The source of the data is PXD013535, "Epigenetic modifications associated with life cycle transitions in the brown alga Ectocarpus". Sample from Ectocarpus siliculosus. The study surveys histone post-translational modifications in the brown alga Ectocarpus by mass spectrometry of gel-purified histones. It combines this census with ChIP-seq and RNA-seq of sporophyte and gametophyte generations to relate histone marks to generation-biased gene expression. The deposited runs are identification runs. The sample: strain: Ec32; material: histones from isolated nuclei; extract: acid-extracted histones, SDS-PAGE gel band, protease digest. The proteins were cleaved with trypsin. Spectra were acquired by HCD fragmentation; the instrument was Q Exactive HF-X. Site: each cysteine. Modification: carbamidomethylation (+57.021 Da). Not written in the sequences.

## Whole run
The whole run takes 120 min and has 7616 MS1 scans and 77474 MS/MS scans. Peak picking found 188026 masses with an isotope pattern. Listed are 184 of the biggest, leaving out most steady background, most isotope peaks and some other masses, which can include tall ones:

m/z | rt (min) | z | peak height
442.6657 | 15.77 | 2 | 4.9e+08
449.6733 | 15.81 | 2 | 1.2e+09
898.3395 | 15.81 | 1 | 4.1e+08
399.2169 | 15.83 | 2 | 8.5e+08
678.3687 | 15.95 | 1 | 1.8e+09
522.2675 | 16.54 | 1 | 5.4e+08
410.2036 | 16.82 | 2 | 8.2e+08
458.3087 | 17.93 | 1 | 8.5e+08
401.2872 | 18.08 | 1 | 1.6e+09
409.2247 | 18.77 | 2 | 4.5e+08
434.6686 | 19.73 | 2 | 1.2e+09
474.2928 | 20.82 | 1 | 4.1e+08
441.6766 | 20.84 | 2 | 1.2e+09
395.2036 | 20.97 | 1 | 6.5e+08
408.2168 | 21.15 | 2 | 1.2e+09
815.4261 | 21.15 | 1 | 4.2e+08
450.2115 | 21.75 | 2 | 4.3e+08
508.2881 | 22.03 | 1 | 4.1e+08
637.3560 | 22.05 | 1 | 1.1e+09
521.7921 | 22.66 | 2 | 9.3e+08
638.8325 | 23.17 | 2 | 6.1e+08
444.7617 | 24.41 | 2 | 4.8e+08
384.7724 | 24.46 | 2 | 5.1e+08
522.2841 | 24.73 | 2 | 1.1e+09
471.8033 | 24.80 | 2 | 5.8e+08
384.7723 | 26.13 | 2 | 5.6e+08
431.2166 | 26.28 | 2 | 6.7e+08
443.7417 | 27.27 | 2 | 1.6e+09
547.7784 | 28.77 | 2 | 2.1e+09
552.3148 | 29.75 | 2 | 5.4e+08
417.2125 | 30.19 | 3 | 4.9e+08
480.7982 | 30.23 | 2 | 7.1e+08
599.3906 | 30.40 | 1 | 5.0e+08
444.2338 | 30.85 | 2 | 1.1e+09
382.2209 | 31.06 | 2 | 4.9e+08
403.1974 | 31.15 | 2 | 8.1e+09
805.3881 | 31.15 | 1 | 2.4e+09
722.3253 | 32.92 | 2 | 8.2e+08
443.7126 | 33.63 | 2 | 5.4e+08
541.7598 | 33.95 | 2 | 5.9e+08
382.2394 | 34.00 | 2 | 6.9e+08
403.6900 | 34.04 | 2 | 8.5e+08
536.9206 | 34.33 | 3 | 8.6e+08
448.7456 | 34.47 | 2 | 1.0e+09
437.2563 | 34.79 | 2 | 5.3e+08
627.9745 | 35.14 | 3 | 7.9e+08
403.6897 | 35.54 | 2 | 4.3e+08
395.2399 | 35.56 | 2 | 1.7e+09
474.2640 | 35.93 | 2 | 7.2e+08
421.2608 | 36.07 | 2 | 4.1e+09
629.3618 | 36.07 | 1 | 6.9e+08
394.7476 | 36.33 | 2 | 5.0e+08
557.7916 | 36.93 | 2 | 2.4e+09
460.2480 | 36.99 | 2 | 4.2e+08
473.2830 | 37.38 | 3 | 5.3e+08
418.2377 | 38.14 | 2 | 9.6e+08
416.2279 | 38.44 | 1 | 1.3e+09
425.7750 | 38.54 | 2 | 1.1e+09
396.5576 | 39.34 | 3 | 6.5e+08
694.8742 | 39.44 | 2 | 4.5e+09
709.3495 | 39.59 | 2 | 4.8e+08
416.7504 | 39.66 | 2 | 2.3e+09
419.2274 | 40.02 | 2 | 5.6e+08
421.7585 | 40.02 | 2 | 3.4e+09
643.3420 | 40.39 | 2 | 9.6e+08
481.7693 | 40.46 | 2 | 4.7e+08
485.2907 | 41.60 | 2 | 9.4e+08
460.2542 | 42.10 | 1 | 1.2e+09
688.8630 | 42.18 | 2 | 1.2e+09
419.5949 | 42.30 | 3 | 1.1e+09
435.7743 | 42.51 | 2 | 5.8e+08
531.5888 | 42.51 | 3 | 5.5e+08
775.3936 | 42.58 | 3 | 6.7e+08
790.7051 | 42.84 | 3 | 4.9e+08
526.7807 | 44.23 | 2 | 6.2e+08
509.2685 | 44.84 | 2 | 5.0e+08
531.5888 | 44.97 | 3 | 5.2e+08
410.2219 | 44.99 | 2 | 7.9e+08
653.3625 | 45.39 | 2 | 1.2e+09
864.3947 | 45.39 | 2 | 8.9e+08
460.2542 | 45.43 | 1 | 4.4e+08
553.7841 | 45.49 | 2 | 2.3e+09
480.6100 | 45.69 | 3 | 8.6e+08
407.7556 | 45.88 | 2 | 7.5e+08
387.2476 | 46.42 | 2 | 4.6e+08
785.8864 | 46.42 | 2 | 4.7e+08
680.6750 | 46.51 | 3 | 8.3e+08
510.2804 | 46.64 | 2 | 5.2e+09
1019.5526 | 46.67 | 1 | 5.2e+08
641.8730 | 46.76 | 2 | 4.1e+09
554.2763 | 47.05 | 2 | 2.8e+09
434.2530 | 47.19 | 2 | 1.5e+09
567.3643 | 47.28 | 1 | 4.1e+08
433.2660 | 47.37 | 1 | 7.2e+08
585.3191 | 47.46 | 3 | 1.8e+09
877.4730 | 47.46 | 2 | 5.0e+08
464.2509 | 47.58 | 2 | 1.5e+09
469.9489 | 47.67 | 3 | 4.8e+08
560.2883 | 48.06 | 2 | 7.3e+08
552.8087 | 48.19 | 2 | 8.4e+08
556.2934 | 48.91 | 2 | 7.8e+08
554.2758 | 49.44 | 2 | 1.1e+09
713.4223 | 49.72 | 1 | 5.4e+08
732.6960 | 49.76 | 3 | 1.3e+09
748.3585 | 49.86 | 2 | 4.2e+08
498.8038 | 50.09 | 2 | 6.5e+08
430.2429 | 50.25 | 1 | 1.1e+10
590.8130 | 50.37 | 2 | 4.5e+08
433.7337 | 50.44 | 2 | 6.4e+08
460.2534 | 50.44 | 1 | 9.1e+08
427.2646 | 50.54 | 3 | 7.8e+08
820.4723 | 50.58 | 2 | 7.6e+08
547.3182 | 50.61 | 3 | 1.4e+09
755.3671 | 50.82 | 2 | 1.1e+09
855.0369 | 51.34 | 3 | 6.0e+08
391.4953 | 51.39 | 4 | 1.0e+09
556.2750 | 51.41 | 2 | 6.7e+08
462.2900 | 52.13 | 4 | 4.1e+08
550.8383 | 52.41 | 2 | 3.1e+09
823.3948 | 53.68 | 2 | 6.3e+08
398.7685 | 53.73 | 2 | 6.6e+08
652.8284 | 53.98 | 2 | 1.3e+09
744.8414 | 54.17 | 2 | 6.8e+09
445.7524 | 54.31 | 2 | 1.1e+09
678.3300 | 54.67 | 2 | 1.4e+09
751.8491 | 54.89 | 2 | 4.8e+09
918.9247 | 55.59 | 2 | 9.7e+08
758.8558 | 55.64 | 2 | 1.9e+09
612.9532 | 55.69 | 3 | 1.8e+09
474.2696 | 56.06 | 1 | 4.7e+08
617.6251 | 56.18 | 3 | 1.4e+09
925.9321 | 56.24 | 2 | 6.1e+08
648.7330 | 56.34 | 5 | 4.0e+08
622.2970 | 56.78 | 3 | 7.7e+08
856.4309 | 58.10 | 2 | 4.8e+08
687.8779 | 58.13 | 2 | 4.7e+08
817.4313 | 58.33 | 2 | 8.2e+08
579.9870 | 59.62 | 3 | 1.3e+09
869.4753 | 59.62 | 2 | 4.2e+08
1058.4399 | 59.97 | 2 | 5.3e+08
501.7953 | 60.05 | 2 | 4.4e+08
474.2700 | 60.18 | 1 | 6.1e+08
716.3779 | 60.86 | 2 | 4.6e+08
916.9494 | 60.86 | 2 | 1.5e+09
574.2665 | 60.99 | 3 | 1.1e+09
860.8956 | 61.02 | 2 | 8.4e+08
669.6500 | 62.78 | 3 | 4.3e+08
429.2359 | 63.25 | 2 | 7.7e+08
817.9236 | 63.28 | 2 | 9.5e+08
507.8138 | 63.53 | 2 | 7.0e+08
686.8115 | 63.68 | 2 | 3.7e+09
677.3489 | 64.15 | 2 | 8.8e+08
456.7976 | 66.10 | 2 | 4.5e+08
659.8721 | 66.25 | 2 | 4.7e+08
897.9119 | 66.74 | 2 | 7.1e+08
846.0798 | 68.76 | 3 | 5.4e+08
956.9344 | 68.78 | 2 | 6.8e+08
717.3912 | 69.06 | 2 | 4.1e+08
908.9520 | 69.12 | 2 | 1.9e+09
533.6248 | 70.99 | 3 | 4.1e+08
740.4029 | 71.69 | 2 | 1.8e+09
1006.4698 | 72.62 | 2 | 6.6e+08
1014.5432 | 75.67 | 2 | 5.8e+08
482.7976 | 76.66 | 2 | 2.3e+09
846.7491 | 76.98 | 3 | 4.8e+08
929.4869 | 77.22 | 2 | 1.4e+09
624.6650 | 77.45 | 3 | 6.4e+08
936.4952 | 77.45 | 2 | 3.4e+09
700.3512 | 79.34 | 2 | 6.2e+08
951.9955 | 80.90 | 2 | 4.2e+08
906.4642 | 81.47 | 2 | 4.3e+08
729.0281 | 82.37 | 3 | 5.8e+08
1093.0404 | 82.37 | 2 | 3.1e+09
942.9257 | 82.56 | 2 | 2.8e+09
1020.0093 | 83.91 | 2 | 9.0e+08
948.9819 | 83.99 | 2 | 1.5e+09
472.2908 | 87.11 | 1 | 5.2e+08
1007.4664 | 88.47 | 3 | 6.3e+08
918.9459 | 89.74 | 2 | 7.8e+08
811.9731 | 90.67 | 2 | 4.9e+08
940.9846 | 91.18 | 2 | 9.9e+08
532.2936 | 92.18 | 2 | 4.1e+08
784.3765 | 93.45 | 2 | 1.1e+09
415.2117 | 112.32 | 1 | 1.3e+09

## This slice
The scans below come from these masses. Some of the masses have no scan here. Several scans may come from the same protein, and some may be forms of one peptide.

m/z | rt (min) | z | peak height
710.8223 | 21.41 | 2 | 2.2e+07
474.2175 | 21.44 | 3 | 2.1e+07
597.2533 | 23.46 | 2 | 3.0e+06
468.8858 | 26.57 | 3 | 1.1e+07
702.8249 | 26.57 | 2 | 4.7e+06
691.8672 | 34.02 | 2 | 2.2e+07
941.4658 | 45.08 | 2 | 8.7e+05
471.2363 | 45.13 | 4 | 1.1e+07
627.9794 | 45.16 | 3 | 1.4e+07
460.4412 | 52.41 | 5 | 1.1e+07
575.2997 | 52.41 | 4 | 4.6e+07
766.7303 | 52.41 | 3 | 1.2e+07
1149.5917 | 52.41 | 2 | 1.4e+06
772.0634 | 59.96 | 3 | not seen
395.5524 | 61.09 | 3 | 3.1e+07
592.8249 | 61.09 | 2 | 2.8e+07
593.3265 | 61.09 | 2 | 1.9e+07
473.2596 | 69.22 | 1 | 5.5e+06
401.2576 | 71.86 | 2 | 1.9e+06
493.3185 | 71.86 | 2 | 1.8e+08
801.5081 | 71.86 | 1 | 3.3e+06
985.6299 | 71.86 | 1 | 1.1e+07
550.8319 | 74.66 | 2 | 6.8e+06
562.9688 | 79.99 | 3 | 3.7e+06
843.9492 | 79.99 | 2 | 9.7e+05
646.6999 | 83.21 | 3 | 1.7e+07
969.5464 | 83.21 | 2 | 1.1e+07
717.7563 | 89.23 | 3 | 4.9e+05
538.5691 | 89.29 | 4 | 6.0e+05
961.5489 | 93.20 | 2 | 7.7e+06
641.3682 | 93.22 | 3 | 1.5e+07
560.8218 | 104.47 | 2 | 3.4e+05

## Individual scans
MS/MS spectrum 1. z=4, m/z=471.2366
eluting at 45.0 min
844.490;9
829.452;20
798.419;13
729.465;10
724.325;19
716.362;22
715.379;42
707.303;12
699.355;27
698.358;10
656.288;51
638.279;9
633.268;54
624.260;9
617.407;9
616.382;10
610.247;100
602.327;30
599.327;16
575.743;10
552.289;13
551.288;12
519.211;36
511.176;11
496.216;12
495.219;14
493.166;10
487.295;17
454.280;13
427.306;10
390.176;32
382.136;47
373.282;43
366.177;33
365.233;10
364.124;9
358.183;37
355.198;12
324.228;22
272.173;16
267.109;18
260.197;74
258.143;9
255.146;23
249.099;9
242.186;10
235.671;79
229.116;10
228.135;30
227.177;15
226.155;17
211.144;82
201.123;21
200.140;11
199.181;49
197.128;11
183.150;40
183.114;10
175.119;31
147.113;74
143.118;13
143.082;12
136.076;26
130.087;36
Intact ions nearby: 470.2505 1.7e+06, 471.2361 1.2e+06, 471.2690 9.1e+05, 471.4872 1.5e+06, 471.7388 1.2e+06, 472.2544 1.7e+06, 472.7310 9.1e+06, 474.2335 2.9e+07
First choice: VEHEDPKEEGDFPLIK (confidence 99%)
From: Mercuric reductase A (Esi_0098_0083, D7G9I3)
Peak annotations: 147.113 is y_1 +K; 260.197 is y_2 +I; 373.282 is y_3 +L; 235.671 is y_4^2 +P; 617.407 is y_5 +F; 229.116 is b_2 +VE; 366.177 is b_3 +H; 495.219 is b_4 +E; 610.247 is b_5 +D; 707.303 is b_6 +P; 633.268 is b_11^2; 130.087 is y_1-NH3; 242.186 is y_2-H2O; 624.260 is b_11-H2O^2; 201.123 is a_2; 324.228 is internal PLI; 355.198 is internal PKE; 364.124 is internal HED-H2O; 382.136 is internal HED; 511.176 is internal EHED; 656.288 is internal PKEEGD

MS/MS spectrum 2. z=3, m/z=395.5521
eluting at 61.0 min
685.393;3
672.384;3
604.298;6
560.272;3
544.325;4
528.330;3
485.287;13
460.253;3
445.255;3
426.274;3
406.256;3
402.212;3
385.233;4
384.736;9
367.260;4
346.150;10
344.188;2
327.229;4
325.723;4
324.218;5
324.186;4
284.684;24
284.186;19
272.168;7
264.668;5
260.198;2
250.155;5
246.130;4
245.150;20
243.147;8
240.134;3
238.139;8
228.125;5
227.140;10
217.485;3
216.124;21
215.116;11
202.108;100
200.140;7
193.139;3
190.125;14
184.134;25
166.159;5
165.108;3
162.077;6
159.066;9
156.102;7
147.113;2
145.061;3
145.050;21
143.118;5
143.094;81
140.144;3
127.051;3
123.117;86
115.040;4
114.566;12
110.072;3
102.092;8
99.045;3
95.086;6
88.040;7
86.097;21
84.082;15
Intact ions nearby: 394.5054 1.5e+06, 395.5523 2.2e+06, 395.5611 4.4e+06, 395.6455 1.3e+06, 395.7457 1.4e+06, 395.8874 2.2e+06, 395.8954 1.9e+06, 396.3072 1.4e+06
First choice: DGLNLQFHLK (confidence 90%)
From: Mercuric reductase A (Esi_0098_0083, D7G9I3)
Peak annotations: 147.113 is y_1 +K; 260.198 is y_2 +L; 544.325 is y_4 +FH; 672.384 is y_5 +Q; 88.040 is a_1; 145.061 is a_2; 84.082 is imm(K-NH3); 86.097 is imm(L/I); 110.072 is imm(H)

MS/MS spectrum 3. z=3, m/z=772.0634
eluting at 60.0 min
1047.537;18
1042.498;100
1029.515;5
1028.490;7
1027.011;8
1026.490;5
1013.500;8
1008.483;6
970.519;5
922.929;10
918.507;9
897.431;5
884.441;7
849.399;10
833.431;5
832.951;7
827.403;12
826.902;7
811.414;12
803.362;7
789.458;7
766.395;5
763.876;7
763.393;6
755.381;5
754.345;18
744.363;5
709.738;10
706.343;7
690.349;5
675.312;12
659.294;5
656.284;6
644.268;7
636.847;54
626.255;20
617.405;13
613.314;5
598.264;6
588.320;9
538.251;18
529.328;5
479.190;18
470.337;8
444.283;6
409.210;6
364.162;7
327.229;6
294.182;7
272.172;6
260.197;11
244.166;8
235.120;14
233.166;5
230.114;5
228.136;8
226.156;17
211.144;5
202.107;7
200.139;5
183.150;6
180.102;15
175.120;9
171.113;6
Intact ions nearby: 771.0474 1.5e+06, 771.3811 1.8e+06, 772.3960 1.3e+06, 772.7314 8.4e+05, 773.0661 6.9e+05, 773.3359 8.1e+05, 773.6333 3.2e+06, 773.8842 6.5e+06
First choice: FLRVEH(ox)EDPKEEGDFPLIK (confidence 30%)
From: Mercuric reductase A (Esi_0098_0083, D7G9I3), if the peptide is right
Peak annotations: 260.197 is y_2 +IK; 470.337 is y_4 +PL; 617.405 is y_5 +F; 789.458 is y_7 +GD; 918.507 is y_8 +E; 1047.537 is y_9 +E; 588.320 is y_10^2 +K; 636.847 is y_11^2 +P; 1042.498 is b_8; 849.399 is b_14^2; 922.929 is b_15^2 +F; 826.902 is y_14-NH3^2; 233.166 is a_2; 766.395 is parent-NH3^3; 183.150 is internal PL-CO; 211.144 is internal PL; 226.156 is internal PK; 827.403 is y_14-NH3^2 M+1

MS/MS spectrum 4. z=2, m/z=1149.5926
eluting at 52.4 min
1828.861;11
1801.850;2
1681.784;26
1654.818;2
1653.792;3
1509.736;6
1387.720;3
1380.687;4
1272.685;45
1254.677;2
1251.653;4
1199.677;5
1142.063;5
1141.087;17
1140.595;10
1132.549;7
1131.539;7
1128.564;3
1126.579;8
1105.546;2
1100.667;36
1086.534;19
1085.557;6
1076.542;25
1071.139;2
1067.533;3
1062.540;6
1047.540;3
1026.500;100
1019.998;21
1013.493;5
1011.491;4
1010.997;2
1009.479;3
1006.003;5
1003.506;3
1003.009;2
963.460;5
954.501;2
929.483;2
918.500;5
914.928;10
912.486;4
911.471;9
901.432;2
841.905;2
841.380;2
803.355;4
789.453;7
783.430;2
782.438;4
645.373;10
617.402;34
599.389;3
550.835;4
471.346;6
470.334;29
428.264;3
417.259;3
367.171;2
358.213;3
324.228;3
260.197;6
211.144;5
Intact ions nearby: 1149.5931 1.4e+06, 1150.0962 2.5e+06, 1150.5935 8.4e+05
Compared with scan 1, this peptide measures about 416.25 Da heavier. The peaks in common include that scan's y_2 and y_5. Moved by the same mass: that scan's b_2 to 645.373 (b_5 here), b_3 to 782.438 (b_6 here), b_4 to 911.471 (b_7 here), b_5 to 1026.500 (b_8 here).
First choice: FLRVEHEDPKEEGDFPLIK (confidence 99%)
From: Mercuric reductase A (Esi_0098_0083, D7G9I3)
Peak annotations: 260.197 is y_2 +IK; 470.334 is y_4 +PL; 617.402 is y_5 +F; 789.453 is y_7 +GD; 918.500 is y_8 +E; 1047.540 is y_9 +E; 1272.685 is y_11 +PK; 1387.720 is y_12 +D; 1653.792 is y_14 +HE; 417.259 is b_3 +FLR; 645.373 is b_5 +VE; 782.438 is b_6 +H; 911.471 is b_7 +E; 1026.500 is b_8 +D; 1251.653 is b_10 +PK; 1380.687 is b_11 +E; 1509.736 is b_12 +E; 1681.784 is b_14 +GD; 1828.861 is b_15 +F; 914.928 is b_15^2; 963.460 is b_16^2 +P; 1019.998 is b_17^2 +L; 1076.542 is b_18^2 +I; 1254.677 is y_11-H2O; 1009.479 is b_8-NH3; 1105.546 is b_9-H2O; 1010.997 is b_17-H2O^2; 1011.491 is b_17-NH3^2; 1067.533 is b_18-H2O^2; 1140.595 is parent-H2O^2; 1141.087 is parent-NH3^2; 211.144 is internal PL; 324.228 is internal PLI; 358.213 is internal FPL

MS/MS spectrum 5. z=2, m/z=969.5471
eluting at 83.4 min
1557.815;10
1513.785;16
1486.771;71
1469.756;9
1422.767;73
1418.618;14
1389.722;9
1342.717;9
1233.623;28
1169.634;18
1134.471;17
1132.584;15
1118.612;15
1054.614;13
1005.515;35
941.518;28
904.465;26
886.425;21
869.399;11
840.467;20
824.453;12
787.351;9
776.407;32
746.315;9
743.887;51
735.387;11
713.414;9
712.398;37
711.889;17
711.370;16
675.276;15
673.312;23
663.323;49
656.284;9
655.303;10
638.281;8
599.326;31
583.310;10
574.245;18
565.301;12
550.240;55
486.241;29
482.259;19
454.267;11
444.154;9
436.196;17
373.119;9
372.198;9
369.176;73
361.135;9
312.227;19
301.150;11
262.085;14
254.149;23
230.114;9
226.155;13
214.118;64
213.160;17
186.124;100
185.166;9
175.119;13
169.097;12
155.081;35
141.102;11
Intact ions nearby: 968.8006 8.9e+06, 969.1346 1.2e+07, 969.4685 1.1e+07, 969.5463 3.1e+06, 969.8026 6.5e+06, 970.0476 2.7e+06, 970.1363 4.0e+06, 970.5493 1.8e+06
First choice: LVVIGGGPIGLELAQAM(ox)QR (confidence 90%)
From: Mercuric reductase A (Esi_0098_0083, D7G9I3)
Peak annotations: 175.119 is y_1 +R; 1132.584 is y_10; 1342.717 is y_12 +PI; 1513.785 is y_15 +GGG; 213.160 is b_2 +LV; 312.227 is b_3 +V; 185.166 is a_2

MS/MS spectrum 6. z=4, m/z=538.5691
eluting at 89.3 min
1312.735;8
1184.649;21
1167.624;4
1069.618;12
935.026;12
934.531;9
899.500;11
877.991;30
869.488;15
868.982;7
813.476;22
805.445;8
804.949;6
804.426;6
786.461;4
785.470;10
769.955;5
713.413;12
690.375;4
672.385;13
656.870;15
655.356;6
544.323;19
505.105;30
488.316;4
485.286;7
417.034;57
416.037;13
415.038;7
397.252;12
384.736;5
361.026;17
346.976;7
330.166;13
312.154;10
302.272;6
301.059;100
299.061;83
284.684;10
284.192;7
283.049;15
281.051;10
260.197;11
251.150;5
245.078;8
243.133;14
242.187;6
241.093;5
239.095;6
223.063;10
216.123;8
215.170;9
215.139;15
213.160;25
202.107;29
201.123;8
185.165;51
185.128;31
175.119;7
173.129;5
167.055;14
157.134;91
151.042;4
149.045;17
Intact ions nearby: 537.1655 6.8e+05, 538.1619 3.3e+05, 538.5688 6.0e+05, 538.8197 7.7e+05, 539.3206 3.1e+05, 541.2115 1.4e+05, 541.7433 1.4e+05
Relative to scan 2, this peptide measures about 966.61 Da heavier. Shared peaks include that scan's y_2, y_4 and y_5.
First choice: AIVLESLLKDGLNLQFHLK (confidence 99%)
From: Mercuric reductase A (Esi_0098_0083, D7G9I3)
Peak annotations: 260.197 is y_2 +LK; 397.252 is y_3 +H; 544.323 is y_4 +F; 672.385 is y_5 +Q; 785.470 is y_6 +L; 899.500 is y_7 +N; 1069.618 is y_9 +GL; 1184.649 is y_10 +D; 1312.735 is y_11 +K; 656.870 is y_11^2; 713.413 is y_12^2 +L; 769.955 is y_13^2 +L; 813.476 is y_14^2 +S; 934.531 is y_16^2 +LE; 185.128 is b_2 +AI; 284.192 is b_3 +V; 877.991 is b_16^2; 242.187 is y_2-H2O; 655.356 is y_5-NH3; 1167.624 is y_10-NH3; 804.949 is y_14-NH3^2; 868.982 is y_15-H2O^2; 869.488 is b_16-NH3^2; 157.134 is a_2; 312.154 is internal LES-H2O; 330.166 is internal LES; 805.445 is y_14-NH3^2 M+1; 935.026 is y_16^2 M+1

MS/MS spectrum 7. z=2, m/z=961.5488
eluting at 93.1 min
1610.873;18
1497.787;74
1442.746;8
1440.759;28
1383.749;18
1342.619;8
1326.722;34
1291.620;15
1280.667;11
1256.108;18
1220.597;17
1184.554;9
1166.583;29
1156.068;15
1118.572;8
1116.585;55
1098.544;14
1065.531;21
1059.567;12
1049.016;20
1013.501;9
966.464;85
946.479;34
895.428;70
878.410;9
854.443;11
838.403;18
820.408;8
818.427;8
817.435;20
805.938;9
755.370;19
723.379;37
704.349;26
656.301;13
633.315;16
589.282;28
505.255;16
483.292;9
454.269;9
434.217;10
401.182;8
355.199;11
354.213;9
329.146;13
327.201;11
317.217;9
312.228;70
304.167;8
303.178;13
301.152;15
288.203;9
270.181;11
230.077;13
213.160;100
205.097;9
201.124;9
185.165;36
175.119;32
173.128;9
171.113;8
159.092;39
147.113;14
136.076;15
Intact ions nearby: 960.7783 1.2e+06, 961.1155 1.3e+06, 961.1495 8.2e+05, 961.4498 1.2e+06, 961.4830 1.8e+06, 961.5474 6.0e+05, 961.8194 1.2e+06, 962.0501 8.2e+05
Compared with scan 5, the neutral mass is about 16.00 Da lighter. Recurring here: that scan's b_2, b_3 and y_1. Moved by the same mass: scan 5's y_10 to 1116.585, y_12 to 1326.722, y_15 to 1497.787.
First choice: LVVIGGGPIGLELAQAMQR (confidence 99%)
From: Mercuric reductase A (Esi_0098_0083, D7G9I3)
Peak annotations: 175.119 is y_1 +R; 303.178 is y_2 +Q; 434.217 is y_3 +M; 505.255 is y_4 +A; 633.315 is y_5 +Q; 704.349 is y_6 +A; 817.435 is y_7 +L; 946.479 is y_8 +E; 1059.567 is y_9 +L; 1116.585 is y_10 +G; 1326.722 is y_12 +PI; 1383.749 is y_13 +G; 1440.759 is y_14 +G; 1497.787 is y_15 +G; 1610.873 is y_16 +I; 805.938 is y_16^2; 213.160 is b_2 +LV; 312.228 is b_3 +V; 185.165 is a_2; 171.113 is internal IG; 270.181 is internal VIG; 327.201 is internal VIGG

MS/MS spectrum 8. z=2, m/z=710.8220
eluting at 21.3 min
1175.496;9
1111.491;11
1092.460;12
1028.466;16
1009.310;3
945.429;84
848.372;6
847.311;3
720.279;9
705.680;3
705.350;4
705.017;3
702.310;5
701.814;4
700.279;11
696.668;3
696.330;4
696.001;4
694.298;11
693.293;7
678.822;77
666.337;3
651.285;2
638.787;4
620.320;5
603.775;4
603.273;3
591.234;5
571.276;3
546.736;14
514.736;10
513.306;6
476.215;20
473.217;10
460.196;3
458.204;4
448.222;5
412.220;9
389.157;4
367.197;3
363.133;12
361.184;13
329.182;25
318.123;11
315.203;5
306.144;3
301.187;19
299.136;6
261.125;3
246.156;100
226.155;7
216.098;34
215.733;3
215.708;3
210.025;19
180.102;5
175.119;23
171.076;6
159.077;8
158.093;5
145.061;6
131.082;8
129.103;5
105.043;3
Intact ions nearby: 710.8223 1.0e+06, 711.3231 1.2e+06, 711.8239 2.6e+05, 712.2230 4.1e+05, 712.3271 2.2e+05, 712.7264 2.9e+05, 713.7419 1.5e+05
First choice: SGAIM(ox)PKEDDDAR (confidence 99%)
From: Mercuric reductase A (Esi_0098_0083, D7G9I3)
Peak annotations: 175.119 is y_1 +R; 246.156 is y_2 +A; 361.184 is y_3 +D; 591.234 is y_5 +DD; 720.279 is y_6 +E; 848.372 is y_7 +K; 1092.460 is y_9 +M(ox)P; 546.736 is y_9^2; 603.273 is y_10^2 +I; 638.787 is y_11^2 +A; 145.061 is b_2 +SG; 216.098 is b_3 +A; 329.182 is b_4 +I; 476.215 is b_5 +M(ox); 945.429 is b_9; 473.217 is b_9^2; 1175.496 is b_11 +DD; 158.093 is y_1-NH3; 1028.466 is y_9-CH4SO; 514.736 is y_9-CH4SO^2; 571.276 is y_10-CH4SO^2; 412.220 is b_5-CH4SO; 458.204 is b_5-H2O; 1111.491 is b_11-CH4SO; 301.187 is a_4; 448.222 is a_5; 678.822 is parent-CH4SO^2; 701.814 is parent-H2O^2; 702.310 is parent-NH3^2; 226.155 is internal PK; 261.125 is internal IM(ox); 700.279 is internal PKEDDD; 603.775 is y_10^2 M+1

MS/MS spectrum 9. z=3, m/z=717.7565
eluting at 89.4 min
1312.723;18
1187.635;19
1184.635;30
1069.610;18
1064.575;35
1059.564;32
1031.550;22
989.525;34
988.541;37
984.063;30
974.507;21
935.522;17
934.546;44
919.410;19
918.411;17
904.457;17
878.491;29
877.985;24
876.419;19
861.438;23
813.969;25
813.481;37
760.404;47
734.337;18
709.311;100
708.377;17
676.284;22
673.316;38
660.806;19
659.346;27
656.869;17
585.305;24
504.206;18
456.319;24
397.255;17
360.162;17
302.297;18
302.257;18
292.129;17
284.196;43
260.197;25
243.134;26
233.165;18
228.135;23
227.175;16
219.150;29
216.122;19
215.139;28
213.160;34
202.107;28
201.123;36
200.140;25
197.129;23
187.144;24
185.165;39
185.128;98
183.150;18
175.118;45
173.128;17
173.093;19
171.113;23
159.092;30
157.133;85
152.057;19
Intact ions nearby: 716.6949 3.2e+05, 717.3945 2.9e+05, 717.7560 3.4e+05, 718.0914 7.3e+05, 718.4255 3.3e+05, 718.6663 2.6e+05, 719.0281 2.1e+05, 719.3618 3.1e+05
Same neutral mass as scan 6, at another charge and at about the same time. Shared peaks include scan 6's y_2, y_3, y_9, y_10, y_11, y_11^2, y_14^2 and y_16^2.
First choice: AIVLESLLKDGLNLQFHLK (confidence 99%)
From: Mercuric reductase A (Esi_0098_0083, D7G9I3)
Peak annotations: 260.197 is y_2 +LK; 397.255 is y_3 +H; 1069.610 is y_9; 1184.635 is y_10 +D; 1312.723 is y_11 +K; 656.869 is y_11^2; 813.481 is y_14^2 +SLL; 877.985 is y_15^2 +E; 934.546 is y_16^2 +L; 984.063 is y_17^2 +V; 185.128 is b_2 +AI; 284.196 is b_3 +V; 157.133 is a_2; 878.491 is y_15^2 M+1

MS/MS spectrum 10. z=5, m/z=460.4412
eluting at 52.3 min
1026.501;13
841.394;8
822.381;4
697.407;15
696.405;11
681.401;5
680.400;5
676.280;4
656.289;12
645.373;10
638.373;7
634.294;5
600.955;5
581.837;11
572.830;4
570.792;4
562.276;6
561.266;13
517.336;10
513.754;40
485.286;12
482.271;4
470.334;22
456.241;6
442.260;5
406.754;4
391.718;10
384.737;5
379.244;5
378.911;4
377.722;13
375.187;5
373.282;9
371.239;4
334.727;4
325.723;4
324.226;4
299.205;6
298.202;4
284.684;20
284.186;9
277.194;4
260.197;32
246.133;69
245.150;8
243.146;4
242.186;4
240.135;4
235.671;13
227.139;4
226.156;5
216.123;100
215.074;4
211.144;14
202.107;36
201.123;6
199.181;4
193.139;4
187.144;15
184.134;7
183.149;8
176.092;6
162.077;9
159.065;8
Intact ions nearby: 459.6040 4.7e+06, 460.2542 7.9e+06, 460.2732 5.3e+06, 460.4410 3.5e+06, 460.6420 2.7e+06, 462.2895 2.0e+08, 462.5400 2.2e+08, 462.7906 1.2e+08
The same neutral mass as scan 4, at another charge and at about the same time. Recurring here: scan 4's b_5, b_8, y_2 and y_4.
First choice: FLRVEHEDPKEEGDFPLIK (confidence 99%)
From: Mercuric reductase A (Esi_0098_0083, D7G9I3)
Peak annotations: 260.197 is y_2 +IK; 373.282 is y_3 +L; 187.144 is y_3^2; 470.334 is y_4 +P; 235.671 is y_4^2; 645.373 is b_5; 391.718 is b_6^2 +H; 456.241 is b_7^2 +E; 1026.501 is b_8 +D; 513.754 is b_8^2; 562.276 is b_9^2 +P; 375.187 is b_9^3; 841.394 is b_14^2; 561.266 is b_14^3; 242.186 is y_2-H2O; 324.226 is internal PLI; 656.289 is internal PKEEGD
Probable co-eluting peptide: TLRPLDYGTVIK [z=3] - 371.239 is b_3; 517.336 is y_5; 680.400 is y_6; 696.405 is b_6

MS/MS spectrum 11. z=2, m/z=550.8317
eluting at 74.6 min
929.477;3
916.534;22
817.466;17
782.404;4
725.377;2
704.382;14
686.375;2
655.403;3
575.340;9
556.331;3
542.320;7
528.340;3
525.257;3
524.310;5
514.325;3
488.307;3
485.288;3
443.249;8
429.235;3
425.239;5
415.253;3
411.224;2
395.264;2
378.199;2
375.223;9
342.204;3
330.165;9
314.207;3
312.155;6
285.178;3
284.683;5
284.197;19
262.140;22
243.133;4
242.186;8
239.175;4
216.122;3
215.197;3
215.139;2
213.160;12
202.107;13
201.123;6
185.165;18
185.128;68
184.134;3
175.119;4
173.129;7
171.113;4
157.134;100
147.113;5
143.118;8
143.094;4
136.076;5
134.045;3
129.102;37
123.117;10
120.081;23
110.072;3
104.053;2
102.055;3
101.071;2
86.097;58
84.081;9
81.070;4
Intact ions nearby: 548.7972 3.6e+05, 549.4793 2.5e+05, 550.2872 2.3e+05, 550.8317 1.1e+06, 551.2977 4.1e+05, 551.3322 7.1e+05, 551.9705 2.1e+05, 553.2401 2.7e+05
Compared with scan 6, this peptide measures about 1050.60 Da lighter. Recurring here: scan 6's b_2 and b_3. Shifted by that mass: that scan's y_11 to 262.140 (y_2 here).
First choice: AIVLESLLKD (confidence 99%)
From: Mercuric reductase A (Esi_0098_0083, D7G9I3)
Peak annotations: 134.045 is y_1 +D; 262.140 is y_2 +K; 375.223 is y_3 +L; 488.307 is y_4 +L; 575.340 is y_5 +S; 704.382 is y_6 +E; 817.466 is y_7 +L; 916.534 is y_8 +V; 185.128 is b_2 +AI; 284.197 is b_3 +V; 686.375 is y_6-H2O; 157.134 is a_2; 542.320 is parent-NH3^2; 173.129 is internal SL-CO; 185.165 is internal IV-CO; 201.123 is internal SL; 213.160 is internal IV; 215.139 is internal LE-CO; 242.186 is internal LK; 243.133 is internal LE; 312.155 is internal LES-H2O; 314.207 is internal SLL; 330.165 is internal LES; 342.204 is internal VLE; 429.235 is internal VLES; 443.249 is internal LESL; 84.081 is imm(K-NH3); 86.097 is imm(L/I); 102.055 is imm(E)

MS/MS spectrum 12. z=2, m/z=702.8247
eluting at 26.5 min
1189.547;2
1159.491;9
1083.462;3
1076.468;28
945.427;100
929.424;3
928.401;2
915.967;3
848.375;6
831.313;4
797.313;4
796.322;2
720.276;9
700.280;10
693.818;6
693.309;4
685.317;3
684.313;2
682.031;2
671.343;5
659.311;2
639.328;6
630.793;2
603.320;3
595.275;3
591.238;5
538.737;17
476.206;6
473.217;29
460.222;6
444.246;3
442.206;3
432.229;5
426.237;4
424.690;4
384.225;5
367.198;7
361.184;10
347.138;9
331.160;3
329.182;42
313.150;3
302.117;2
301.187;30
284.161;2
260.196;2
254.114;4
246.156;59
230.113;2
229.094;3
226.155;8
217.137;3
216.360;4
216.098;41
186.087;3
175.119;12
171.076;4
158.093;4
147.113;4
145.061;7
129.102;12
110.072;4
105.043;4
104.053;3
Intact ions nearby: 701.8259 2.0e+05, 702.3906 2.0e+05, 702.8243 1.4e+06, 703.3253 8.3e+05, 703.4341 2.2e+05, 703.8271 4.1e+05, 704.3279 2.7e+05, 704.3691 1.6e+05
Relative to scan 8, this peptide measures about 15.99 Da lighter. Recurring here: scan 8's b_3, b_4, y_1, y_2, y_3, y_5, y_6 and y_7. Shifted by that mass, divided by the ion's charge: that scan's b_5 to 460.222, b_11 to 1159.491, y_9 to 1076.468, y_9^2 to 538.737, y_10^2 to 595.275.
First choice: SGAIMPKEDDDAR (confidence 99%)
From: Mercuric reductase A (Esi_0098_0083, D7G9I3)
Peak annotations: 175.119 is y_1 +R; 246.156 is y_2 +A; 361.184 is y_3 +D; 476.206 is y_4 +D; 591.238 is y_5 +D; 720.276 is y_6 +E; 848.375 is y_7 +K; 424.690 is y_7^2; 945.427 is y_8 +P; 473.217 is y_8^2; 1076.468 is y_9 +M; 538.737 is y_9^2; 1189.547 is y_10 +I; 595.275 is y_10^2; 630.793 is y_11^2 +A; 659.311 is y_12^2 +G; 145.061 is b_2 +SG; 216.098 is b_3 +A; 329.182 is b_4 +I; 460.222 is b_5 +M; 1159.491 is b_11; 158.093 is y_1-NH3; 928.401 is y_8-NH3; 442.206 is b_5-H2O; 301.187 is a_4; 432.229 is a_5; 693.818 is parent-H2O^2; 226.155 is internal PK; 700.280 is internal PKEDDD; 104.053 is imm(M)

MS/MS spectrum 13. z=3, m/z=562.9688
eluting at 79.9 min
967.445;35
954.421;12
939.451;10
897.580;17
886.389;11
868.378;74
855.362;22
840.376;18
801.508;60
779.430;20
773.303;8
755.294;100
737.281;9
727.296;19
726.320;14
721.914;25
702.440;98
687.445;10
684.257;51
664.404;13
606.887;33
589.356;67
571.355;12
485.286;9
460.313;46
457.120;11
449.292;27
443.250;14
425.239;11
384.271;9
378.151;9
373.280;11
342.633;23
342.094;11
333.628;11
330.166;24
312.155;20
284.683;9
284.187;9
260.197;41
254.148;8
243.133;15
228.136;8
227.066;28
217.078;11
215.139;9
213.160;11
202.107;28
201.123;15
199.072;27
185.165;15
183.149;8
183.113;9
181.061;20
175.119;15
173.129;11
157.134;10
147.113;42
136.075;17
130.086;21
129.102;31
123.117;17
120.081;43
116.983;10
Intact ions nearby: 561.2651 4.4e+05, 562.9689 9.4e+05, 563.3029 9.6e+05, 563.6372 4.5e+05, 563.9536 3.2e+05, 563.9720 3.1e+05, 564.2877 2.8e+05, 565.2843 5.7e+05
First choice: EDDDARAIVLESLLK (confidence 99%)
From: Mercuric reductase A (Esi_0098_0083, D7G9I3)
Peak annotations: 147.113 is y_1 +K; 260.197 is y_2 +L; 373.280 is y_3 +L; 460.313 is y_4 +S; 589.356 is y_5 +E; 702.440 is y_6 +L; 801.508 is y_7 +V; 606.887 is y_11^2; 664.404 is y_12^2 +D; 721.914 is y_13^2 +D; 779.430 is y_14^2 +D; 773.303 is b_7; 886.389 is b_8 +I; 129.102 is y_1-H2O; 130.086 is y_1-NH3; 227.066 is b_2-H2O; 342.094 is b_3-H2O; 457.120 is b_4-H2O; 684.257 is b_6-H2O; 342.633 is b_6-H2O^2; 755.294 is b_7-H2O; 378.151 is b_7-H2O^2; 868.378 is b_8-H2O; 967.445 is b_9-H2O; 173.129 is internal SL-CO; 183.113 is internal SL-H2O; 185.165 is internal IV-CO; 201.123 is internal SL; 213.160 is internal IV; 215.139 is internal LE-CO; 243.133 is internal LE; 312.155 is internal LES-H2O; 330.166 is internal LES; 443.250 is internal LESL

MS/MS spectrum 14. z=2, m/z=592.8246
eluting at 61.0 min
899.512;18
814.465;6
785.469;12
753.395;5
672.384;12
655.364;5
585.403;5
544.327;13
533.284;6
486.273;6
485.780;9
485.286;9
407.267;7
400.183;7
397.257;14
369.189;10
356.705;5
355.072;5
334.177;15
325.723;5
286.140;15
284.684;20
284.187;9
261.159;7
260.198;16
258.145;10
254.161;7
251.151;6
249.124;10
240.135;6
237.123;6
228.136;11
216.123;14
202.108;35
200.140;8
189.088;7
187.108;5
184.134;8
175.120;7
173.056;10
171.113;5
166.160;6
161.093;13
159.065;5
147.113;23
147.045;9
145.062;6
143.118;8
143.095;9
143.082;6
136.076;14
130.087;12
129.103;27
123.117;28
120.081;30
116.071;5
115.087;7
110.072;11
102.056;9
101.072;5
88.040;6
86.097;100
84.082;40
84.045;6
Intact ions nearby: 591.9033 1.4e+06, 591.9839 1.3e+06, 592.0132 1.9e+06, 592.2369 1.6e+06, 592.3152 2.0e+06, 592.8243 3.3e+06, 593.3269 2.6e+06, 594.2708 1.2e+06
Same neutral mass as scan 2, at another charge and at about the same time. Shared peaks include scan 2's y_1, y_2, y_4 and y_5.
First choice: DGLNLQFHLK (confidence 99%)
From: Mercuric reductase A (Esi_0098_0083, D7G9I3)
Peak annotations: 147.113 is y_1 +K; 260.198 is y_2 +L; 397.257 is y_3 +H; 544.327 is y_4 +F; 672.384 is y_5 +Q; 785.469 is y_6 +L; 899.512 is y_7 +N; 173.056 is b_2 +DG; 286.140 is b_3 +L; 400.183 is b_4 +N; 129.103 is y_1-H2O; 130.087 is y_1-NH3; 655.364 is y_5-NH3; 88.040 is a_1; 145.062 is a_2; 258.145 is a_3; 143.118 is internal GL-CO; 171.113 is internal GL; 200.140 is internal LN-CO; 228.136 is internal LN; 251.151 is internal HL; 84.045 is imm(Q-NH3); 84.082 is imm(K-NH3); 86.097 is imm(L/I); 101.072 is imm(Q); 110.072 is imm(H); 120.081 is imm(F)

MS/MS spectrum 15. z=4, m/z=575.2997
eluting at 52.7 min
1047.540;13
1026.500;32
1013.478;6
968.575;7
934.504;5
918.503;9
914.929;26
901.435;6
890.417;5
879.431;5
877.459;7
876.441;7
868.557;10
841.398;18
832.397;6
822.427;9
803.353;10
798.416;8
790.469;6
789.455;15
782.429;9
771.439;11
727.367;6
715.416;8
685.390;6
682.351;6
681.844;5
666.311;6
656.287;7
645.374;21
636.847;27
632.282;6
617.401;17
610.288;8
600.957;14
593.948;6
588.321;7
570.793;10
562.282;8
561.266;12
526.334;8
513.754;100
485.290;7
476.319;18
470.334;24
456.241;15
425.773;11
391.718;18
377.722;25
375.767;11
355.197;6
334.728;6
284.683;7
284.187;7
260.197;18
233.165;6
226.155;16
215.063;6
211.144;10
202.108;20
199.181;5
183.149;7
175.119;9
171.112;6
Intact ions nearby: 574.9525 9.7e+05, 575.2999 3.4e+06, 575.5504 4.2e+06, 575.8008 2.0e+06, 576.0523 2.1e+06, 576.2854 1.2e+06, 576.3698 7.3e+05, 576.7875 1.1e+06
Same neutral mass as scan 10, in a different charge state and at about the same time. The peaks in common include that scan's b_7^2, b_8, b_8^2, b_9^2, b_14^2, b_14^3, y_2 and y_4.
First choice: FLRVEHEDPKEEGDFPLIK (confidence 99%)
From: Mercuric reductase A (Esi_0098_0083, D7G9I3)
Peak annotations: 260.197 is y_2 +IK; 470.334 is y_4 +PL; 617.401 is y_5 +F; 789.455 is y_7 +GD; 918.503 is y_8 +E; 1047.540 is y_9 +E; 588.321 is y_10^2 +K; 636.847 is y_11^2 +P; 645.374 is b_5; 782.429 is b_6 +H; 391.718 is b_6^2; 456.241 is b_7^2 +E; 1026.500 is b_8 +D; 513.754 is b_8^2; 562.282 is b_9^2 +P; 841.398 is b_14^2; 561.266 is b_14^3; 914.929 is b_15^2 +F; 610.288 is b_15^3; 771.439 is y_7-H2O; 681.844 is b_11-H2O^2; 832.397 is b_14-H2O^2; 233.165 is a_2; 570.793 is parent-H2O^4; 183.149 is internal PL-CO; 211.144 is internal PL; 226.155 is internal PK; 355.197 is internal PKE; 656.287 is internal PKEEGD; 682.351 is b_11-H2O^2 M+1

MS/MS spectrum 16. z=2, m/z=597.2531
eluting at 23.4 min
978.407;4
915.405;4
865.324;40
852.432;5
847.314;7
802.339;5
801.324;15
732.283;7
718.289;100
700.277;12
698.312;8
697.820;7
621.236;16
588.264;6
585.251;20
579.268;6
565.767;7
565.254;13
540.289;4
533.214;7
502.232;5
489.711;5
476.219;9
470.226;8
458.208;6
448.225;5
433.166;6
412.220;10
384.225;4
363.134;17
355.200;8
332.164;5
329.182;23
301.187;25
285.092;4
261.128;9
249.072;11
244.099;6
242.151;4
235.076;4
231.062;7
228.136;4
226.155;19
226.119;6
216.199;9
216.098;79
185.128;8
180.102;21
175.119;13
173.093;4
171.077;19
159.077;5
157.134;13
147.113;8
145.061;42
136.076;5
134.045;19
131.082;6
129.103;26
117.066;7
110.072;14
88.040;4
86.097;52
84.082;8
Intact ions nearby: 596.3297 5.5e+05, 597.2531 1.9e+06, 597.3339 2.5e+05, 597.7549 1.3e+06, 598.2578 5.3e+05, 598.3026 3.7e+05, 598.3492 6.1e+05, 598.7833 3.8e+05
Against scan 8, the neutral mass is about 227.14 Da lighter. The peaks in common include that scan's b_2, b_3, b_4 and b_5. Moved by the same mass, divided by the ion's charge: scan 8's y_3 to 134.045 (y_1 here), y_7 to 621.236 (y_5 here), y_9 to 865.324 (y_7 here), y_9^2 to 433.166 (y_7^2 here), y_10^2 to 489.711 (y_8^2 here).
First choice: SGAIM(ox)PKEDDD (confidence 99%)
From: Mercuric reductase A (Esi_0098_0083, D7G9I3)
Peak annotations: 134.045 is y_1 +D; 249.072 is y_2 +D; 621.236 is y_5 +KED; 718.289 is y_6 +P; 865.324 is y_7 +M(ox); 433.166 is y_7^2; 978.407 is y_8 +I; 489.711 is y_8^2; 145.061 is b_2 +SG; 216.098 is b_3 +A; 329.182 is b_4 +I; 476.219 is b_5 +M(ox); 231.062 is y_2-H2O; 700.277 is y_6-H2O; 801.324 is y_7-CH4SO; 847.314 is y_7-H2O; 412.220 is b_5-CH4SO; 458.208 is b_5-H2O; 117.066 is a_2; 301.187 is a_4; 448.225 is a_5; 565.254 is parent-CH4SO^2; 157.134 is internal AI-CO; 185.128 is internal AI; 226.155 is internal PK; 242.151 is internal GAI; 261.128 is internal IM(ox); 332.164 is internal AIM(ox); 355.200 is internal PKE; 470.226 is internal PKED; 502.232 is internal M(ox)PKE; 585.251 is internal PKEDD; 84.082 is imm(K-NH3); 86.097 is imm(L/I); 88.040 is imm(D)

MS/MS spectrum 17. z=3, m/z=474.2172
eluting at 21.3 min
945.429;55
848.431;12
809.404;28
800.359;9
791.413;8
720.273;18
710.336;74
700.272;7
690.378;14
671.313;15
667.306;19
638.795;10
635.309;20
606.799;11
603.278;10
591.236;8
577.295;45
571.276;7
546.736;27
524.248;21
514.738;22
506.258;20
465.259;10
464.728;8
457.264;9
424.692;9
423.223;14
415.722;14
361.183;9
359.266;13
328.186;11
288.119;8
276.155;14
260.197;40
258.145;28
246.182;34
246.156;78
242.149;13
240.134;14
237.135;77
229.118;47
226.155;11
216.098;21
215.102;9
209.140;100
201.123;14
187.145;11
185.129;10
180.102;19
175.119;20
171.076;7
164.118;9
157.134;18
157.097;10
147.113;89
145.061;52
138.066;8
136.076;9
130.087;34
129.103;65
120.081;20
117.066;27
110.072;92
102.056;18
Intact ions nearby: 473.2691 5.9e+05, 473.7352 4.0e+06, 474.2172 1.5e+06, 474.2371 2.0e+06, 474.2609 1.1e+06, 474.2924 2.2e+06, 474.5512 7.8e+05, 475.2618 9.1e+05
Same neutral mass as scan 8, in a different charge state and at about the same time. Recurring here: scan 8's y_1, y_2, y_3, y_5, y_6, y_9^2, y_10^2 and y_11^2.
First choice: SGAIM(ox)PKEDDDAR (confidence 99%)
From: Mercuric reductase A (Esi_0098_0083, D7G9I3)
Peak annotations: 175.119 is y_1 +R; 246.156 is y_2 +A; 361.183 is y_3 +D; 591.236 is y_5 +DD; 720.273 is y_6 +E; 424.692 is y_7^2 +K; 546.736 is y_9^2 +M(ox)P; 603.278 is y_10^2 +I; 638.795 is y_11^2 +A; 667.306 is y_12^2 +G; 145.061 is b_2 +SG; 216.098 is b_3 +A; 945.429 is b_9; 514.738 is y_9-CH4SO^2; 571.276 is y_10-CH4SO^2; 606.799 is y_11-CH4SO^2; 635.309 is y_12-CH4SO^2; 117.066 is a_2; 242.149 is internal GAI; 102.056 is imm(E)
Probable co-eluting peptide: HVTGEFEK [z=2] - 147.113 is y_1; 237.135 is b_2; 276.155 is y_2; 423.223 is y_3; 524.248 is b_5; 671.313 is b_6; 710.336 is y_6; 800.359 is b_7; 809.404 is y_7

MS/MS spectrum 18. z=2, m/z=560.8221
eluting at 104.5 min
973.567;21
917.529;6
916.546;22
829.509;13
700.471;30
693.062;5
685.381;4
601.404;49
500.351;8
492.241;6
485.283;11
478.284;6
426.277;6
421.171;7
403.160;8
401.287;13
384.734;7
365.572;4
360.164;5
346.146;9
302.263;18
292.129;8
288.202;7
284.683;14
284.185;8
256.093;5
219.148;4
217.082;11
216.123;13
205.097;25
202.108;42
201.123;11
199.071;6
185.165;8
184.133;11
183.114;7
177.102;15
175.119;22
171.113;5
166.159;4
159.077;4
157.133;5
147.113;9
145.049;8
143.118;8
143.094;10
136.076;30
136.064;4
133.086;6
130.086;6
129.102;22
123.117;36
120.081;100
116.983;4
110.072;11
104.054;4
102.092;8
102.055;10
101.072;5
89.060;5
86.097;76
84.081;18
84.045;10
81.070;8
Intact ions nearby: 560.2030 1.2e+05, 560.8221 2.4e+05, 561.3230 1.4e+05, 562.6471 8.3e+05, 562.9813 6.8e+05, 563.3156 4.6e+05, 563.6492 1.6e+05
First choice: FGSEVTVLIR (confidence 99%)
From: Mercuric reductase A (Esi_0098_0083, D7G9I3)
Peak annotations: 175.119 is y_1 +R; 288.202 is y_2 +I; 401.287 is y_3 +L; 500.351 is y_4 +V; 601.404 is y_5 +T; 700.471 is y_6 +V; 829.509 is y_7 +E; 916.546 is y_8 +S; 973.567 is y_9 +G; 205.097 is b_2 +FG; 292.129 is b_3 +S; 421.171 is b_4 +E; 478.284 is y_9-H2O^2; 403.160 is b_4-H2O; 177.102 is a_2; 183.114 is internal VT-H2O; 199.071 is internal SE-H2O; 201.123 is internal VT; 217.082 is internal SE; 84.045 is imm(E-H2O); 86.097 is imm(L/I); 102.055 is imm(E); 120.081 is imm(F)

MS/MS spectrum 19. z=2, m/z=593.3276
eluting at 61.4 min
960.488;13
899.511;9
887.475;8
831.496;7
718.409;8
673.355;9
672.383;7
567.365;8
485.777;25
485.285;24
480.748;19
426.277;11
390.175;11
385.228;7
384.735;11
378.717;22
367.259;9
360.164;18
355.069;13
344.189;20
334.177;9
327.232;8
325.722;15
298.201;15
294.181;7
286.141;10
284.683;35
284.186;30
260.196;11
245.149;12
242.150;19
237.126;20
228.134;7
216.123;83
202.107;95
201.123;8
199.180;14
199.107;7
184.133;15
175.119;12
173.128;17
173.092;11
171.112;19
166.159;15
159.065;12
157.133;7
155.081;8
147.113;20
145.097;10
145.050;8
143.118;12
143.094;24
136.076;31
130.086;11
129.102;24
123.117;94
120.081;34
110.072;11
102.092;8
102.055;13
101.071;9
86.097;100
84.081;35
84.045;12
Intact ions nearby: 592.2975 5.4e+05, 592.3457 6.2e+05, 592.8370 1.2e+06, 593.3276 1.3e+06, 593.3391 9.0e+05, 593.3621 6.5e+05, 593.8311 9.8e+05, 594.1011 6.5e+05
First choice: DGLNLQFHLK isolated at M+1 (confidence 55%)
From: Mercuric reductase A (Esi_0098_0083, D7G9I3), if the peptide is right
Peak annotations: 147.113 is y_1 +K; 260.196 is y_2 +L; 672.383 is y_5 +QFH; 899.511 is y_7 +NL; 286.141 is b_3 +DGL; 129.102 is y_1-H2O; 130.086 is y_1-NH3; 84.045 is imm(Q-NH3); 84.081 is imm(K-NH3); 86.097 is imm(L/I); 101.071 is imm(Q); 110.072 is imm(H); 120.081 is imm(F)

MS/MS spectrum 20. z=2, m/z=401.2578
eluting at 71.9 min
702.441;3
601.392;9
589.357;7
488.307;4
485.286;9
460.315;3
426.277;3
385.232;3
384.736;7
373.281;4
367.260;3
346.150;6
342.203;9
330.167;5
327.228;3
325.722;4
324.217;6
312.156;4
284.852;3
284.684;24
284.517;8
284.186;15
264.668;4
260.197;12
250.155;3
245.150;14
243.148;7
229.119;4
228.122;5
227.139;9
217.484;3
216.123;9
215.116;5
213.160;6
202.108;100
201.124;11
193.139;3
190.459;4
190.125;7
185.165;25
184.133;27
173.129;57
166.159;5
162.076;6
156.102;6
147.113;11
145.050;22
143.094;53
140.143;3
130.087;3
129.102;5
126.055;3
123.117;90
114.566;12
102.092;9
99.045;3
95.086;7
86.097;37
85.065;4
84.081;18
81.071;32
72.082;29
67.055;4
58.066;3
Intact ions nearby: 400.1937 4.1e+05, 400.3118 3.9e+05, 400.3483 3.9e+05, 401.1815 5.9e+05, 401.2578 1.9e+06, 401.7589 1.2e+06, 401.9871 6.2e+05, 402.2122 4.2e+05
Relative to scan 13, the neutral mass is about 885.38 Da lighter. Recurring here: scan 13's y_1, y_2, y_3, y_4, y_5 and y_6.
First choice: VLESLLK (confidence 85%)
From: Mercuric reductase A (Esi_0098_0083, D7G9I3)
Peak annotations: 147.113 is y_1 +K; 260.197 is y_2 +L; 373.281 is y_3 +L; 460.315 is y_4 +S; 589.357 is y_5 +E; 702.441 is y_6 +L; 213.160 is b_2 +VL; 342.203 is b_3 +E; 129.102 is y_1-H2O; 130.087 is y_1-NH3; 185.165 is a_2; 72.082 is imm(V); 84.081 is imm(K-NH3); 86.097 is imm(L/I)

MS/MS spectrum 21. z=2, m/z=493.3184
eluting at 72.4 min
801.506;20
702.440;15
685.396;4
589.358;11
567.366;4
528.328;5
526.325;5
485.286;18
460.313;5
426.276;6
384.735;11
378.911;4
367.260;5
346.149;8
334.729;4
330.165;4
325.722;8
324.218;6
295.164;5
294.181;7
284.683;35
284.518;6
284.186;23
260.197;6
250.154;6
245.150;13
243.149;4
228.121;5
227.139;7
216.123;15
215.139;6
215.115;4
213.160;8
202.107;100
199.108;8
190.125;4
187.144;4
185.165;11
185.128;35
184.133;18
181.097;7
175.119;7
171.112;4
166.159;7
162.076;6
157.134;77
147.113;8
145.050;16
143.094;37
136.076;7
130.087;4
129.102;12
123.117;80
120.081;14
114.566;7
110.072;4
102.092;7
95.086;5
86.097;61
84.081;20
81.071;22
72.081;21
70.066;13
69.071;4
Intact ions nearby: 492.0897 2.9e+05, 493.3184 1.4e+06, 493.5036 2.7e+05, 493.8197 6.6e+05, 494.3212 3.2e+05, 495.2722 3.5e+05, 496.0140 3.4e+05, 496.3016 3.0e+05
Compared with scan 11, the neutral mass is about 115.03 Da lighter. Recurring here: scan 11's b_2. Shifted by that mass: that scan's y_2 to 147.113 (y_1 here), y_3 to 260.197 (y_2 here), y_5 to 460.313 (y_4 here), y_6 to 589.358 (y_5 here), y_7 to 702.440 (y_6 here).
First choice: AIVLESLLK (confidence 99%)
From: Mercuric reductase A (Esi_0098_0083, D7G9I3)
Peak annotations: 147.113 is y_1 +K; 260.197 is y_2 +L; 460.313 is y_4 +SL; 589.358 is y_5 +E; 702.440 is y_6 +L; 801.506 is y_7 +V; 185.128 is b_2 +AI; 526.325 is b_5 +VLE; 129.102 is y_1-H2O; 130.087 is y_1-NH3; 157.134 is a_2; 330.165 is internal LES; 72.081 is imm(V); 84.081 is imm(K-NH3); 86.097 is imm(L/I)

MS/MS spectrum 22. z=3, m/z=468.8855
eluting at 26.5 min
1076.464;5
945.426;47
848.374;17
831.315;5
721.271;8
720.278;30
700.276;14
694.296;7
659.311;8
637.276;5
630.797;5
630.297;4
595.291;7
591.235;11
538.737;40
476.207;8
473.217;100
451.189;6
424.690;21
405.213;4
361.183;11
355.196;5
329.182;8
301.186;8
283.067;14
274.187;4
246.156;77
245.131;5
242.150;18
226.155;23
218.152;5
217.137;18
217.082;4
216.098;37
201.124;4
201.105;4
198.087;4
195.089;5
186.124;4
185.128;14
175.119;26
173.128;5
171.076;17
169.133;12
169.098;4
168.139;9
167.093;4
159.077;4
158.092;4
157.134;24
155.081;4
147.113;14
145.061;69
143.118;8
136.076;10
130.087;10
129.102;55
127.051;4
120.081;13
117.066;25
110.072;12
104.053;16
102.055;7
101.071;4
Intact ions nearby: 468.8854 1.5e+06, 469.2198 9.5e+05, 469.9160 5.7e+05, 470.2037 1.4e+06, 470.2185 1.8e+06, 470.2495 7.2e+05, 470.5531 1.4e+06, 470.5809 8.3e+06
The same neutral mass as scan 12, in a different charge state and at about the same time. Shared peaks include that scan's y_7, y_7^2, y_8, y_8^2, y_9, y_9^2, y_11^2 and y_12^2.
First choice: SGAIMPKEDDDAR (confidence 99%)
From: Mercuric reductase A (Esi_0098_0083, D7G9I3)
Peak annotations: 175.119 is y_1 +R; 246.156 is y_2 +A; 361.183 is y_3 +D; 476.207 is y_4 +D; 591.235 is y_5 +D; 720.278 is y_6 +E; 848.374 is y_7 +K; 424.690 is y_7^2; 945.426 is y_8 +P; 473.217 is y_8^2; 1076.464 is y_9 +M; 538.737 is y_9^2; 630.797 is y_11^2 +AI; 659.311 is y_12^2 +G; 145.061 is b_2 +SG; 216.098 is b_3 +A; 329.182 is b_4 +I; 158.092 is y_1-NH3; 127.051 is b_2-H2O; 198.087 is b_3-H2O; 117.066 is a_2; 301.186 is a_4; 157.134 is internal AI-CO; 185.128 is internal AI; 217.137 is internal IM-CO; 226.155 is internal PK; 242.150 is internal GAI; 245.131 is internal IM; 355.196 is internal PKE; 700.276 is internal PKEDDD; 102.055 is imm(E); 104.053 is imm(M)

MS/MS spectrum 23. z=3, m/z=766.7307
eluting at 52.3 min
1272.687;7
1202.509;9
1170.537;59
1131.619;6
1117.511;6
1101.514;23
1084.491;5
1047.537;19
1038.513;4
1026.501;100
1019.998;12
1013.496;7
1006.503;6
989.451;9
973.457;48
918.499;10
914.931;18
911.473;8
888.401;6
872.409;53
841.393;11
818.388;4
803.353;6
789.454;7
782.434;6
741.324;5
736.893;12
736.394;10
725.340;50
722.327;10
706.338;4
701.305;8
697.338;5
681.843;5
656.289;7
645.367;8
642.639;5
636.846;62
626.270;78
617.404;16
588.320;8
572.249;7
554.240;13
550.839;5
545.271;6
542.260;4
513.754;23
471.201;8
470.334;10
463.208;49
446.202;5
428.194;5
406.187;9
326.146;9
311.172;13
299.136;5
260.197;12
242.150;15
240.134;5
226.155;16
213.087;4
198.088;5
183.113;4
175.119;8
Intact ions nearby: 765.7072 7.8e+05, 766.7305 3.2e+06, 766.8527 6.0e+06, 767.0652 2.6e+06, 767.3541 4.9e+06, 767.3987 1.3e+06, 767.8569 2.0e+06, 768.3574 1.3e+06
Same neutral mass as scan 4, in a different charge state and at about the same time. Shared peaks include that scan's b_17^2, y_2, y_4, y_5, y_7, y_8, y_9 and y_11.
First choice: FLRVEHEDPKEEGDFPLIK (confidence 99%)
From: Mercuric reductase A (Esi_0098_0083, D7G9I3)
Peak annotations: 260.197 is y_2 +IK; 470.334 is y_4 +PL; 617.404 is y_5 +F; 789.454 is y_7 +GD; 918.499 is y_8 +E; 1047.537 is y_9 +E; 588.320 is y_10^2 +K; 1272.687 is y_11 +P; 636.846 is y_11^2; 645.367 is b_5; 782.434 is b_6 +H; 911.473 is b_7 +E; 1026.501 is b_8 +D; 513.754 is b_8^2; 841.393 is b_14^2; 914.931 is b_15^2 +F; 1019.998 is b_17^2 +PL; 681.843 is b_11-H2O^2; 656.289 is internal PKEEGD

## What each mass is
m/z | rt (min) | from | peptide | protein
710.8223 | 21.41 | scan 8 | SGAIM(ox)PKEDDDAR | Mercuric reductase A (D7G9I3)
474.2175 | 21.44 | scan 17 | SGAIM(ox)PKEDDDAR | Mercuric reductase A (D7G9I3)
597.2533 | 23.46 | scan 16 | SGAIM(ox)PKEDDD | Mercuric reductase A (D7G9I3)
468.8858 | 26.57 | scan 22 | SGAIMPKEDDDAR | Mercuric reductase A (D7G9I3)
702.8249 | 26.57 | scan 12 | SGAIMPKEDDDAR | Mercuric reductase A (D7G9I3)
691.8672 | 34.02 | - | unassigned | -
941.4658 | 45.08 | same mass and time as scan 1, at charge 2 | VEHEDPKEEGDFPLIK | Mercuric reductase A (D7G9I3)
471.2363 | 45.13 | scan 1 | VEHEDPKEEGDFPLIK | Mercuric reductase A (D7G9I3)
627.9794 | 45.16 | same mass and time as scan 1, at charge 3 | VEHEDPKEEGDFPLIK | Mercuric reductase A (D7G9I3)
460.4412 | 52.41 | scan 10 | FLRVEHEDPKEEGDFPLIK | Mercuric reductase A (D7G9I3)
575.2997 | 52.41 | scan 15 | FLRVEHEDPKEEGDFPLIK | Mercuric reductase A (D7G9I3)
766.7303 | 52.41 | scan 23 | FLRVEHEDPKEEGDFPLIK | Mercuric reductase A (D7G9I3)
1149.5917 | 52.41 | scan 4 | FLRVEHEDPKEEGDFPLIK | Mercuric reductase A (D7G9I3)
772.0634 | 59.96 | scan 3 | FLRVEH(ox)EDPKEEGDFPLIK (only a guess) | Mercuric reductase A (D7G9I3), if the peptide is right
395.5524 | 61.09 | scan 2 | DGLNLQFHLK | Mercuric reductase A (D7G9I3)
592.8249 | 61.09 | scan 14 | DGLNLQFHLK | Mercuric reductase A (D7G9I3)
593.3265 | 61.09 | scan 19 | DGLNLQFHLK isolated at M+1 (uncertain) | Mercuric reductase A (D7G9I3), if the peptide is right
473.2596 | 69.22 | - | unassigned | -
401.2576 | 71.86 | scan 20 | VLESLLK | Mercuric reductase A (D7G9I3)
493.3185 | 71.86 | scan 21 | AIVLESLLK | Mercuric reductase A (D7G9I3)
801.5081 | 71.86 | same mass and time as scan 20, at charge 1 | VLESLLK | Mercuric reductase A (D7G9I3)
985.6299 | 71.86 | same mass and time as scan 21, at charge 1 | AIVLESLLK | Mercuric reductase A (D7G9I3)
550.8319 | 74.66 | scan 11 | AIVLESLLKD | Mercuric reductase A (D7G9I3)
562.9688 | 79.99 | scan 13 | EDDDARAIVLESLLK | Mercuric reductase A (D7G9I3)
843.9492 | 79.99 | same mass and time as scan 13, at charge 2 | EDDDARAIVLESLLK | Mercuric reductase A (D7G9I3)
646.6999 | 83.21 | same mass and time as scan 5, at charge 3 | LVVIGGGPIGLELAQAM(ox)QR | Mercuric reductase A (D7G9I3)
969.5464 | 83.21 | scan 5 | LVVIGGGPIGLELAQAM(ox)QR | Mercuric reductase A (D7G9I3)
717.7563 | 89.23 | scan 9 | AIVLESLLKDGLNLQFHLK | Mercuric reductase A (D7G9I3)
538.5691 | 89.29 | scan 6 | AIVLESLLKDGLNLQFHLK | Mercuric reductase A (D7G9I3)
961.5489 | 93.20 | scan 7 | LVVIGGGPIGLELAQAMQR | Mercuric reductase A (D7G9I3)
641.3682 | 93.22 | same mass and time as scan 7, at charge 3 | LVVIGGGPIGLELAQAMQR | Mercuric reductase A (D7G9I3)
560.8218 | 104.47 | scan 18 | FGSEVTVLIR | Mercuric reductase A (D7G9I3)

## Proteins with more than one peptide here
- Scans 1, 2, 4, 5, 6, 7, 8, 9, 10, 11, 12, 13, 14, 15, 16, 17, 18, 20, 21, 22 and 23: 12 peptides of Mercuric reductase A (Esi_0098_0083, D7G9I3). These scans cover residues 89-168 of its 399 residues. Scans 3 and 19 may belong here too.